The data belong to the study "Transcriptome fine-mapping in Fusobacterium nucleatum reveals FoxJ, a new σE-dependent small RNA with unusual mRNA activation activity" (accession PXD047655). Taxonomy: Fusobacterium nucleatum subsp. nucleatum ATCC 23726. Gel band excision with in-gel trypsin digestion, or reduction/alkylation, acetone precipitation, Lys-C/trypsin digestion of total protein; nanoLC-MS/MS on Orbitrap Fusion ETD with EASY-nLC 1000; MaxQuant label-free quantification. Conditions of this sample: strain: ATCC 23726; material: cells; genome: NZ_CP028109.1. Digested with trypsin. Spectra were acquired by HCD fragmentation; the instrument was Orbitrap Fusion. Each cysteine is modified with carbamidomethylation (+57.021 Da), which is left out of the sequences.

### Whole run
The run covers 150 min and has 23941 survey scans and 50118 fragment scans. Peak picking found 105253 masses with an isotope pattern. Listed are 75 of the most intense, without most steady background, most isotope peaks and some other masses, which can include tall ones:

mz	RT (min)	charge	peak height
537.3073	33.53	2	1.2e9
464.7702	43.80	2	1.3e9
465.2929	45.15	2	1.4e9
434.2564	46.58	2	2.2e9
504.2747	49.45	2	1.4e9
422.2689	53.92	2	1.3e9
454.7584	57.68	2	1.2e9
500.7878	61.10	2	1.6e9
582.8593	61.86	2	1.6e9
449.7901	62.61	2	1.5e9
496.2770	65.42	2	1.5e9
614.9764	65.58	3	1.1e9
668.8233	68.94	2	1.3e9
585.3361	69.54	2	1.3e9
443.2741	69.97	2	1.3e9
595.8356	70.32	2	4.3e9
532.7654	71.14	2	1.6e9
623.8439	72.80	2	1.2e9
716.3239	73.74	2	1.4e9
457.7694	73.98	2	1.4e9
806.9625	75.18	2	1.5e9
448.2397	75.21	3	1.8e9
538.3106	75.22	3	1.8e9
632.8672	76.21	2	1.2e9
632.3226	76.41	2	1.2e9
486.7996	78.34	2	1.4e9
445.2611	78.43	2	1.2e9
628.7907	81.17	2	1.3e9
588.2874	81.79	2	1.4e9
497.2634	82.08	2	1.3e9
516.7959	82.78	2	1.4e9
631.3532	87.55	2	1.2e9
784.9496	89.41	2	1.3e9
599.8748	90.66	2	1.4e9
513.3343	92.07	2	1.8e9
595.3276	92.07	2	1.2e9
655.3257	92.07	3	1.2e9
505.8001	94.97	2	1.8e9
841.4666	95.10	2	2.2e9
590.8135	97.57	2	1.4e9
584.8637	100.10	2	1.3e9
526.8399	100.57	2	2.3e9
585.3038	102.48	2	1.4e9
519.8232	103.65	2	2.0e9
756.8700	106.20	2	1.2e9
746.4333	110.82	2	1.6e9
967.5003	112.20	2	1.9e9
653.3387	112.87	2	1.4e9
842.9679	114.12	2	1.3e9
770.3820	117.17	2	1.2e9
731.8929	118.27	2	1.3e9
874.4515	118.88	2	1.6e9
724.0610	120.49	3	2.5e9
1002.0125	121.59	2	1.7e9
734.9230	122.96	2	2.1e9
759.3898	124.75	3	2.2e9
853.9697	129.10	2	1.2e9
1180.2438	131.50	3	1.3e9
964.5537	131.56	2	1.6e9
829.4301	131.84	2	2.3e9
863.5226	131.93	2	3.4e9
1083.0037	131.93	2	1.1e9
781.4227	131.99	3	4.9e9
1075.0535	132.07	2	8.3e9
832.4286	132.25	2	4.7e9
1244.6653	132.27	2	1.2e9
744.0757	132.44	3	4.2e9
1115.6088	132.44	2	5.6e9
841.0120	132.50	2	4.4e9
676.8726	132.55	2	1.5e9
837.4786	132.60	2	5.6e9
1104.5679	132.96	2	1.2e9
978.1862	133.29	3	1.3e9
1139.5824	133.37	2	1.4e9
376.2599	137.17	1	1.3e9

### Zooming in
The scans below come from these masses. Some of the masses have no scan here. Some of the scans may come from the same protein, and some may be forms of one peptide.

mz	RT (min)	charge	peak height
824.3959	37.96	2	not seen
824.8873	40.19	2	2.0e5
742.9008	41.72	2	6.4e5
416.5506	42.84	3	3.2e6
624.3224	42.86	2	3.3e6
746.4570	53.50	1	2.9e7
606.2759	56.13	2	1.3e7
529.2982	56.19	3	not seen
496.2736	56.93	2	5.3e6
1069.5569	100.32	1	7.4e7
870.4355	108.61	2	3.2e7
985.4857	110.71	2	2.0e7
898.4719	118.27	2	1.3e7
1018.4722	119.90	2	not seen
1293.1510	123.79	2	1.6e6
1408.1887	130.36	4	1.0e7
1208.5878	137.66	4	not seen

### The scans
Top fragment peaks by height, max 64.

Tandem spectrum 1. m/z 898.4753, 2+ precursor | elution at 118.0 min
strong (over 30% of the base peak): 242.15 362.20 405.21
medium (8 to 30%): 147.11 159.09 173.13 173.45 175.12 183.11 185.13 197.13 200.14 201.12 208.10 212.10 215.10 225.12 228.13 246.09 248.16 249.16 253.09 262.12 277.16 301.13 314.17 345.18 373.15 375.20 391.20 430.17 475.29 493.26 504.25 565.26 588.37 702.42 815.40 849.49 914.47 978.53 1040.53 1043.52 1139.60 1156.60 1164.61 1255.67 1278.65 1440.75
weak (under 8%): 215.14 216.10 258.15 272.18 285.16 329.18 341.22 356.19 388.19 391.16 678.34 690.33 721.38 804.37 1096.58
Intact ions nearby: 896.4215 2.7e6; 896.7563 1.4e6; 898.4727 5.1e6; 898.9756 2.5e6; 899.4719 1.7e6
Leading candidate: LQYLNWEFNLINTK
Match probability: 0.99
From: Peptidase, M48 family (HMPREF0397_1925, D5RFE0)
Peak assignments:
y1: 147.11
Imm-W: 159.09
int(LN-CO): 200.14
int(NT): 216.10
b2-NH3: 225.12
int(LN): 228.13
b2: 242.15
y2: 248.16
int(YL-CO): 249.16
int(FN): 262.12
int(YL): 277.16
int(NW): 301.13
int(INT): 329.18
int(NLI): 341.22
y3-NH3: 345.18
y3: 362.20
int(EFN-H2O): 373.15
int(FNL): 375.20
b3-NH3: 388.19
int(EFN): 391.16
int(YLN): 391.20
b3: 405.21
int(NWE): 430.17
y4: 475.29
int(EFNL): 504.25
y5: 588.37
y6: 702.42
y7: 849.49
y8: 978.53
y9: 1164.61
y10: 1278.65

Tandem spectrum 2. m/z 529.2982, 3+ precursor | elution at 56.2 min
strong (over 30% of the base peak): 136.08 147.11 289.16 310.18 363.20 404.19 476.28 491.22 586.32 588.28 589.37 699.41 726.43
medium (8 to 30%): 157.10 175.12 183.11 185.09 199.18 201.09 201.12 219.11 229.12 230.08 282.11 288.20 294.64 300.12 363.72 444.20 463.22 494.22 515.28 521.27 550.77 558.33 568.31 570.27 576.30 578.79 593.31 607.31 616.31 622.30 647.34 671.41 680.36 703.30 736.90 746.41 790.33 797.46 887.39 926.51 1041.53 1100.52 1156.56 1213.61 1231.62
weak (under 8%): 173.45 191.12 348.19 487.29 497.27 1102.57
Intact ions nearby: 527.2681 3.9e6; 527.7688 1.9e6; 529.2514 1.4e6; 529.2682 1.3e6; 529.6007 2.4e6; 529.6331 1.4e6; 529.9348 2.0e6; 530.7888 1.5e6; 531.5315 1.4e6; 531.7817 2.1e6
Leading candidate: ILKEDEERAELLK
Match probability: 0.90
From: Caldesmon (CDM) (HMPREF0397_1463, D5RE28)
Peak assignments:
y1: 147.11
a2: 199.18
b10²⁺: 607.31
y10²⁺: 616.31
y11²⁺: 680.36
y12²⁺: 736.90
y9: 1102.57
b10: 1213.61
y10: 1231.62
Further peaks fit a co-eluting peptide: LDNSDDEAHLITSR (3+), giving y1 175.12, b2 229.12, y3 363.20, y4 476.28, y5 589.37, y6 726.43, y7 797.46, y8 926.51, y9 1041.53, y10 1156.56

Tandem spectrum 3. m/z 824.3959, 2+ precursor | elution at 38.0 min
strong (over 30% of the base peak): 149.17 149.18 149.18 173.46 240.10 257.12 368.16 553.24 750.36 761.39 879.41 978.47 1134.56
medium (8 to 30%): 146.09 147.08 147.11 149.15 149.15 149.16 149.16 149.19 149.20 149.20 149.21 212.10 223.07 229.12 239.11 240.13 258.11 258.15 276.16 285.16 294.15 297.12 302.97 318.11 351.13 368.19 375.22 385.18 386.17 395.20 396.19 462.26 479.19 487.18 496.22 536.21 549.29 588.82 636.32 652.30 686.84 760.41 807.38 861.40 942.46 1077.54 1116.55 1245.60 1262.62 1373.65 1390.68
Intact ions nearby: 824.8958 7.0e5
Leading candidate: EQQQGVVENSSSVEK
Match probability: 0.99
From: Caldesmon (CDM) (HMPREF0397_1463, D5RE28)
Peak assignments:
y1: 147.11
int(VE): 229.12
b2-H2O: 240.10
int(QQ): 257.12
b2: 258.11
y2-H2O: 258.15
y2: 276.16
int(QGV): 285.16
b3-H2O: 368.16
y3: 375.22
int(QQQ): 385.18
b3: 386.17
y4: 462.26
b4-H2O: 496.22
y5: 549.29
b5-H2O: 553.24
y6: 636.32
b6-H2O: 652.30
y13-H2O²⁺: 686.84
y7: 750.36
y8-H2O: 861.40
y8: 879.41
y9: 978.47
y10: 1077.54
y11-H2O: 1116.55
y11: 1134.56
y12-NH3: 1245.60
y12: 1262.62
y13-NH3: 1373.65
y13: 1390.68

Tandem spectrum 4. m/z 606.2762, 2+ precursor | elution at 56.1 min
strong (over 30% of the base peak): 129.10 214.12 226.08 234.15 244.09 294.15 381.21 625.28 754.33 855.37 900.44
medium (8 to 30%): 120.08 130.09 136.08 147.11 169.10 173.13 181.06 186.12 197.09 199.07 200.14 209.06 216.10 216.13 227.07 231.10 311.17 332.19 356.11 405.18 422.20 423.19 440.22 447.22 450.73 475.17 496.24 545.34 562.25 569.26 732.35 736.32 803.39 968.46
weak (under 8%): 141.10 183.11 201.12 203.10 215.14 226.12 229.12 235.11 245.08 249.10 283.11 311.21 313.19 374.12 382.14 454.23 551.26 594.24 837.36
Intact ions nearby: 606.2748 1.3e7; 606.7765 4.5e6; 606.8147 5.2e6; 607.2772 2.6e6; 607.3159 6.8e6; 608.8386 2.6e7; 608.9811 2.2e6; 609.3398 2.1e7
Leading candidate: ENITEEDFSK
Match probability: 0.99
From: Isoprenyl transferase (uppS, Q8RE08)
Peak assignments:
Imm-F: 120.08
y1-H2O: 129.10
y1-NH3: 130.09
y1: 147.11
int(TE-CO): 203.10
int(IT): 215.14
a2: 216.10
y2-H2O: 216.13
b2-H2O: 226.08
b2-NH3: 227.07
int(TE): 231.10
y2: 234.15
int(FS): 235.11
b2: 244.09
int(ED): 245.08
int(EED-H2O): 356.11
int(EED): 374.12
y3: 381.21
b4-H2O: 440.22
int(TEED): 475.17
y4: 496.24
b5-H2O: 569.26
y5: 625.28
y6-H2O: 736.32
y6: 754.33
y7-H2O: 837.36
y7: 855.37
y8: 968.46
Further peaks fit a co-eluting peptide: VNVPAGIDDGQK (2+), giving b2 214.12, b3 313.19, y3 332.19, y4 447.22, y5 562.25, y7 732.35, y8 803.39, y9 900.44

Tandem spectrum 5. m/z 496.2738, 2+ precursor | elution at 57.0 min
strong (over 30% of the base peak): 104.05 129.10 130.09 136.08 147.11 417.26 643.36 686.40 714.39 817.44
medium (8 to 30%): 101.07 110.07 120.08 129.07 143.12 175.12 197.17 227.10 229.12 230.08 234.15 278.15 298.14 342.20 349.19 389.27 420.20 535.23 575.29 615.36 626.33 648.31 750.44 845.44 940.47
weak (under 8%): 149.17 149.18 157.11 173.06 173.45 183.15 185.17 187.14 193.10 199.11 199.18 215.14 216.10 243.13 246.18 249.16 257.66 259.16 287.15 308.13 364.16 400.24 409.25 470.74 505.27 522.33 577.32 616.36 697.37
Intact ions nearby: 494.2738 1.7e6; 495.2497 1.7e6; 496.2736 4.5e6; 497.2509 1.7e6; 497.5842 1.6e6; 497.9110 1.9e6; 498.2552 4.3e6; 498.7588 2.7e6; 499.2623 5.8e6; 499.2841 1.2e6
Leading candidate: RFLPEAMK
Match probability: 0.99
From: Peptidase, M48 family (HMPREF0397_1925, D5RFE0)
Peak assignments:
Imm-M: 104.05
Imm-F: 120.08
y1-H2O: 129.10
y1-NH3: 130.09
y1: 147.11
int(PE-CO): 199.11
int(PE): 227.10
b4²⁺: 257.66
y2: 278.15
b2-NH3: 287.15
int(PEA): 298.14
y3: 349.19
a3: 389.27
b3-NH3: 400.24
b3: 417.26
y5: 575.29
a5: 615.36
b5-NH3: 626.33
b5: 643.36
a6: 686.40
b6-NH3: 697.37
b6: 714.39
a7: 817.44
b7: 845.44

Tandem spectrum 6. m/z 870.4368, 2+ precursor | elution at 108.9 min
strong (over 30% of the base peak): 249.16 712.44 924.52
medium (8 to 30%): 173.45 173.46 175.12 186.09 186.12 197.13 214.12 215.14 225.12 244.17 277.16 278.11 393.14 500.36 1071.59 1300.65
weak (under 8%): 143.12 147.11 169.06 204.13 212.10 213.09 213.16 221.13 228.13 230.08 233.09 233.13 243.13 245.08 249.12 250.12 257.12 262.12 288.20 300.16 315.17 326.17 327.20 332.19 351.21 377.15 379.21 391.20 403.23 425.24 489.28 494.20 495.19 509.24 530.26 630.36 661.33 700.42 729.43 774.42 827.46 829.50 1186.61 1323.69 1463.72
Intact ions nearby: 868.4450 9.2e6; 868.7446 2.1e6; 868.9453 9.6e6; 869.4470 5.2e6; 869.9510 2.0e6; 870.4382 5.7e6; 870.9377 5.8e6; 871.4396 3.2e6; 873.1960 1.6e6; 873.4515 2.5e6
Leading candidate: YLYNDFPDPDLVIR
Match probability: 0.99
From: Isoprenyl transferase (uppS, Q8RE08)
Peak assignments:
y1: 175.12
int(PD): 213.09
int(LV): 213.16
int(ND): 230.08
a2: 249.16
int(YN-CO): 250.12
b2: 277.16
int(YN): 278.11
y2: 288.20
int(PDL): 326.17
int(NDF): 377.15
int(LYN): 391.20
int(YND): 393.14
int(PDLV): 425.24
y4: 500.36
y6: 712.44
y7: 827.46
y8: 924.52
y9: 1071.59
y10: 1186.61
y11: 1300.65
y12: 1463.72

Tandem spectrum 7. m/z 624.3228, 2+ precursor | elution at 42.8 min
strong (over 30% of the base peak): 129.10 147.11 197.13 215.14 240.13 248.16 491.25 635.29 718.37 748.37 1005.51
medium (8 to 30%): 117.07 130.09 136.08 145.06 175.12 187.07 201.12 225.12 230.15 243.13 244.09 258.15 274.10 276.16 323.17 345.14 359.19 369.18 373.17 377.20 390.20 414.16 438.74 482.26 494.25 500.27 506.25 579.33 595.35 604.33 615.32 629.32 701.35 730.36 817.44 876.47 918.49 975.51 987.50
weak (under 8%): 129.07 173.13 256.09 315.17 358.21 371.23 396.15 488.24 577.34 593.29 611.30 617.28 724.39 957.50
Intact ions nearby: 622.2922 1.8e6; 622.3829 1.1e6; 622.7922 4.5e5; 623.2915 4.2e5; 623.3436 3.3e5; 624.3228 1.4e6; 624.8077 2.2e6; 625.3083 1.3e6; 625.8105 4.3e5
Leading candidate: EIEKLEEETK
Match probability: 0.99
From: Isoprenyl transferase (uppS, Q8RE08)
Peak assignments:
y1-H2O: 129.10
y1-NH3: 130.09
y1: 147.11
a2: 215.14
b2-H2O: 225.12
y2-H2O: 230.15
int(EK-H2O): 240.13
b2: 243.13
y2: 248.16
int(EK): 258.15
y3-H2O: 359.19
int(IEK): 371.23
y3: 377.20
y7²⁺: 438.74
b4-H2O: 482.26
y4-H2O: 488.24
y8-H2O²⁺: 494.25
b4: 500.27
y4: 506.25
b5-H2O: 595.35
precursor-H2O²⁺: 615.32
y5-H2O: 617.28
y5: 635.29
b6-H2O: 724.39
y6-H2O: 730.36
y6: 748.37
y7: 876.47
y8-H2O: 987.50
y8: 1005.51
Further peaks fit a co-eluting peptide: SGEGTVNITNEK (2+), giving b2 145.06, b3 274.10, y2 276.16, y3 390.20, y4 491.25, y5 604.33, y6 718.37, y7 817.44, y8 918.49, y9 975.51

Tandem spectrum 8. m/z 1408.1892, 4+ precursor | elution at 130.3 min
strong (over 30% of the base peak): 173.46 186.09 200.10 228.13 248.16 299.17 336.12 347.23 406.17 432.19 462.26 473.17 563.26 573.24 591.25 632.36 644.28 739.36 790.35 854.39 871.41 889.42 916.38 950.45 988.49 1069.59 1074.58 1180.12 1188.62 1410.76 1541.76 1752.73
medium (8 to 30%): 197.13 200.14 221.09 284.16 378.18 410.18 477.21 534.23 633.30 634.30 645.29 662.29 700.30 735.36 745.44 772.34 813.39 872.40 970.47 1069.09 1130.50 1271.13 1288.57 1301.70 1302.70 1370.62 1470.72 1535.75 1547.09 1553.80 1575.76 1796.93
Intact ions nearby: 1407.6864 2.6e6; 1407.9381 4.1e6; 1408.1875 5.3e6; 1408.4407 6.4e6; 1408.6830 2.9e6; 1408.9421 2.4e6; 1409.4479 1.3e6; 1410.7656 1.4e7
Leading candidate: no peptide assigned

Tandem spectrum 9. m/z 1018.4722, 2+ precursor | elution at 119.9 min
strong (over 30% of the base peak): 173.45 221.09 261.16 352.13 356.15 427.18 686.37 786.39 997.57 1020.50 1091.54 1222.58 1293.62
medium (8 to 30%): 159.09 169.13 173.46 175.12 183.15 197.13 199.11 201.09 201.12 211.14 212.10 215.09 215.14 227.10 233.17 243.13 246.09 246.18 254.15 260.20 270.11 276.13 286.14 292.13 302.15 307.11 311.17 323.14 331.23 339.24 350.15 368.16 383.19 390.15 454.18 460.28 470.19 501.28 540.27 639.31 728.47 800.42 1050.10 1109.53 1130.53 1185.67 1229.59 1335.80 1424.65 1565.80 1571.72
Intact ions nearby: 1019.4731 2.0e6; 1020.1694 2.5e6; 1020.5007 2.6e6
Leading candidate: YGMIFMAMAGYNPEEAIK
Match probability: 0.99
From: Peptidase, M48 family (HMPREF0397_1925, D5RFE0)
Peak assignments:
b2: 221.09
y2: 260.20
int(AGY): 292.13
int(GMI): 302.15
y3: 331.23
int(FMA): 350.15
b3: 352.13
int(PEE): 356.15
int(PEEA): 427.18
y4: 460.28
int(NPEE): 470.19
int(PEEAI): 540.27
y6: 686.37
y7: 800.42
y9: 1020.50
y10: 1091.54
y11: 1222.58
y12: 1293.62
y13: 1424.65
y14: 1571.72

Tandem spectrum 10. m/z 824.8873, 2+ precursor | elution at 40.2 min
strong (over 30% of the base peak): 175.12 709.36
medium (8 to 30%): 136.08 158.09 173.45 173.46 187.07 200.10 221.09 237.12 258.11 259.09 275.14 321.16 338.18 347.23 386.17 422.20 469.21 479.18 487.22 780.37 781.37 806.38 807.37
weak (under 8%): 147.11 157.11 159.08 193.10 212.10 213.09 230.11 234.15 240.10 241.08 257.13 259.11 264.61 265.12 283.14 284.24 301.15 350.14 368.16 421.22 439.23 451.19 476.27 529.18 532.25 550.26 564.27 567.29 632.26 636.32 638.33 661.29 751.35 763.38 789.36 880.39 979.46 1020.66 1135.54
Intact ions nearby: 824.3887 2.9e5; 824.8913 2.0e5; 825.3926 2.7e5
Compared with scan 3, the neutral mass is about 0.98 Da heavier. The peaks in common include scan 3's b2, b3, y1 and y6. Shifted by that mass: scan 3's y7 to 751.35, y8 to 880.39, y9 to 979.46, y11 to 1135.54.
Leading candidate: EQQQGVVEN[Deamidated]SSSVEK
Match probability: 0.85
From: Caldesmon (CDM) (HMPREF0397_1463, D5RE28)
Peak assignments:
y1: 147.11
a2: 230.11
b2-H2O: 240.10
b2-NH3: 241.08
b2: 258.11
b3-H2O: 368.16
b3: 386.17
y6: 636.32
y7: 751.35
y8: 880.39
y9: 979.46
y11: 1135.54

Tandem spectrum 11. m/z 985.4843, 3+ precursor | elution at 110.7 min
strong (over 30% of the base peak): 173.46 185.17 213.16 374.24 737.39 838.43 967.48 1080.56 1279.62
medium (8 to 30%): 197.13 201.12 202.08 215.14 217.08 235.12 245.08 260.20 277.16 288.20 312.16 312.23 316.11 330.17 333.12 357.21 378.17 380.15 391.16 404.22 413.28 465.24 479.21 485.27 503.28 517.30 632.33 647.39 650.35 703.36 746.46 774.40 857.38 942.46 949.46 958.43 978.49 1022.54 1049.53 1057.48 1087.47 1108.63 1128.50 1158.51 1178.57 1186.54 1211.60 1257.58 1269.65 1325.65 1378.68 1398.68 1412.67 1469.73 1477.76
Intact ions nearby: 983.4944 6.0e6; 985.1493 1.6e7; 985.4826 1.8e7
Leading candidate: unassigned
Several fragments fit a peptide of similar m/z: VLVTPHVGSYTDEAASNMIETSFENLK (3+), giving b2 213.16, y2 260.20, b3 312.23, y3 374.24, b4 413.28, y4 503.28, b6 647.39, y5 650.35, y6 737.39, b7 746.46, y7 838.43, y8 967.48, y9 1080.56, y10 1211.60, b12 1269.65, y11 1325.65, b13 1398.68, y12 1412.67, b14 1469.73

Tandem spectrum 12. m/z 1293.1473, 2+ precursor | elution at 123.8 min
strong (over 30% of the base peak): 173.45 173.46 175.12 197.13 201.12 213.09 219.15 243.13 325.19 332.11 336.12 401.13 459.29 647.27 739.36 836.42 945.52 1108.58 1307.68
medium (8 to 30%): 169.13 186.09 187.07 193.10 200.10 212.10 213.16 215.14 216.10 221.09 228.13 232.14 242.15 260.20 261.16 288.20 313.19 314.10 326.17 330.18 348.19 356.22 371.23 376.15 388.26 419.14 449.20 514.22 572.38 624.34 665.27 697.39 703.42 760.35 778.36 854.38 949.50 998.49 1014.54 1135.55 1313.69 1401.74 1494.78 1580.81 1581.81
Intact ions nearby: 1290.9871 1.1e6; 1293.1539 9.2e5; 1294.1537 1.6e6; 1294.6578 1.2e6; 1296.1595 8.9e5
Leading candidate: FVSDESIVQSSVAQYNQMIAQLK
Match probability: 0.99
From: Peptidase, M48 family (HMPREF0397_1925, D5RFE0)
Peak assignments:
a2: 219.15
y2: 260.20
int(IAQ): 313.19
int(SDE-H2O): 314.10
int(SDE): 332.11
y3-NH3: 371.23
y3: 388.26
int(SDES): 419.14
b4: 449.20
y4: 459.29
y5: 572.38
b6-H2O: 647.27
b6: 665.27
y6: 703.42
b7-H2O: 760.35
b7: 778.36
y8: 945.52
y9: 1108.58
y11: 1307.68
y14: 1580.81
y14+i: 1581.81

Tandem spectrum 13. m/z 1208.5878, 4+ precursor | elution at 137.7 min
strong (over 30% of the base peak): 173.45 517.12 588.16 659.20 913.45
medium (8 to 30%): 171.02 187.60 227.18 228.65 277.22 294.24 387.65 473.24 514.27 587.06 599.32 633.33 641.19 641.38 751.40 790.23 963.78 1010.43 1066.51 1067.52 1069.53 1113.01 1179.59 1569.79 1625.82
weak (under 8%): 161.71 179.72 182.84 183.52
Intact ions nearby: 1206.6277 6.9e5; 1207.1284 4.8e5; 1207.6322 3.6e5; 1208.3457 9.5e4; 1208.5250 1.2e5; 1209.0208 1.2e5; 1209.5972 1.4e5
Leading candidate: unknown

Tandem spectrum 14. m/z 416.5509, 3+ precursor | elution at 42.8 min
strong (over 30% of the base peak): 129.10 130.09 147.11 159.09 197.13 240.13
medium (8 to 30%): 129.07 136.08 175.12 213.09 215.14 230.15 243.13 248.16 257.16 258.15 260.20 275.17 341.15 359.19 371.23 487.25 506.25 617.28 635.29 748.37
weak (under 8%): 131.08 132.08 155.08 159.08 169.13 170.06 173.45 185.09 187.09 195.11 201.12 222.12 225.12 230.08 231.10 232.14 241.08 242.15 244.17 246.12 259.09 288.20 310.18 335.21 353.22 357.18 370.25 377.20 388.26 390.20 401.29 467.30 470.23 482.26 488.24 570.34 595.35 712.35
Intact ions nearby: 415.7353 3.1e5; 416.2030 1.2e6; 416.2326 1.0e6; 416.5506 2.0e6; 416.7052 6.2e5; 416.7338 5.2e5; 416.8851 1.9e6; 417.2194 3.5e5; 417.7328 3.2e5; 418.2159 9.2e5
The same neutral mass as scan 7, at another charge and at about the same time. The peaks in common include that scan's b2, y1, y2, y3, y4, y5 and y6.
Leading candidate: EIEKLEEETK
Match probability: 0.99
From: Isoprenyl transferase (uppS, Q8RE08)
Peak assignments:
y1-H2O: 129.10
y1-NH3: 130.09
y1: 147.11
a2: 215.14
b2-H2O: 225.12
y2-H2O: 230.15
b2: 243.13
y2: 248.16
int(IEK-H2O): 353.22
y3-H2O: 359.19
int(IEK): 371.23
y3: 377.20
b4-H2O: 482.26
y4-H2O: 488.24
y4: 506.25
b5-H2O: 595.35
y5-H2O: 617.28
y5: 635.29
y6: 748.37

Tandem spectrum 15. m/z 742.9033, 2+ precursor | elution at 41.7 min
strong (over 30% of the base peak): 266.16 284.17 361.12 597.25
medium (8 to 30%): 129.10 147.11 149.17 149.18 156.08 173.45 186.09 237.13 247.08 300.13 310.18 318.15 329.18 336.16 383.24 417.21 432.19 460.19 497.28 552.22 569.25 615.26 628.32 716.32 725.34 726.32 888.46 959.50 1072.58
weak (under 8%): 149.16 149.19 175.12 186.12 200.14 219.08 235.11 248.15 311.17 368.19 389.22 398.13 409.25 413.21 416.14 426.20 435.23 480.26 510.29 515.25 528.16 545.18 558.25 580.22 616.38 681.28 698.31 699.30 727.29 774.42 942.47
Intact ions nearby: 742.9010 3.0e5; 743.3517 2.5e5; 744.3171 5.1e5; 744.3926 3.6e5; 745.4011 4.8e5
Leading candidate: ANNLLANNTAQGKR
Match probability: 0.90
From: Peptidase, M48 family (HMPREF0397_1925, D5RFE0)
Peak assignments:
y1: 175.12
b2: 186.09
b3: 300.13
b4: 413.21
y9²⁺: 480.26
y7: 774.42
y8: 888.46
y9-NH3: 942.47
y9: 959.50
y10: 1072.58

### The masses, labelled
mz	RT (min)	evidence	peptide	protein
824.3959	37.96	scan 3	EQQQGVVENSSSVEK	Caldesmon (CDM) (D5RE28)
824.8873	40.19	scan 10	EQQQGVVEN[Deamidated]SSSVEK	Caldesmon (CDM) (D5RE28)
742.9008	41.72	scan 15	ANNLLANNTAQGKR	Peptidase, M48 family (D5RFE0)
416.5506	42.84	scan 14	EIEKLEEETK	uppS
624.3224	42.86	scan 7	EIEKLEEETK	uppS
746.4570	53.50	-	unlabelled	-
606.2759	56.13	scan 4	ENITEEDFSK	uppS
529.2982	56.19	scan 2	ILKEDEERAELLK	Caldesmon (CDM) (D5RE28)
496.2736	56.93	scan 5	RFLPEAMK	Peptidase, M48 family (D5RFE0)
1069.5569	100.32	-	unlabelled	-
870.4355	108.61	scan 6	YLYNDFPDPDLVIR	uppS
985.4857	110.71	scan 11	unlabelled	-
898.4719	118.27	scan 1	LQYLNWEFNLINTK	Peptidase, M48 family (D5RFE0)
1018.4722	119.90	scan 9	YGMIFMAMAGYNPEEAIK	Peptidase, M48 family (D5RFE0)
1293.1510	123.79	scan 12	FVSDESIVQSSVAQYNQMIAQLK	Peptidase, M48 family (D5RFE0)
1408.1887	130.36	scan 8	unlabelled	-
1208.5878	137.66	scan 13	unlabelled	-

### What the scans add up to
- Scans 1, 5, 9, 12 and 15: 5 peptides of Peptidase, M48 family (HMPREF0397_1925, D5RFE0). These scans cover residues 33-69, 94-107, 207-224 and 256-263 of its 267 residues.
- Scans 2, 3 and 10: 2 peptides of Caldesmon (CDM) (HMPREF0397_1463, D5RE28). These scans cover residues 38-52 and 154-166 of its 174 residues.
- Scans 4, 6, 7 and 14: 3 peptides of Isoprenyl transferase (uppS, Q8RE08). These scans cover residues 111-120 and 152-175 of its 230 residues.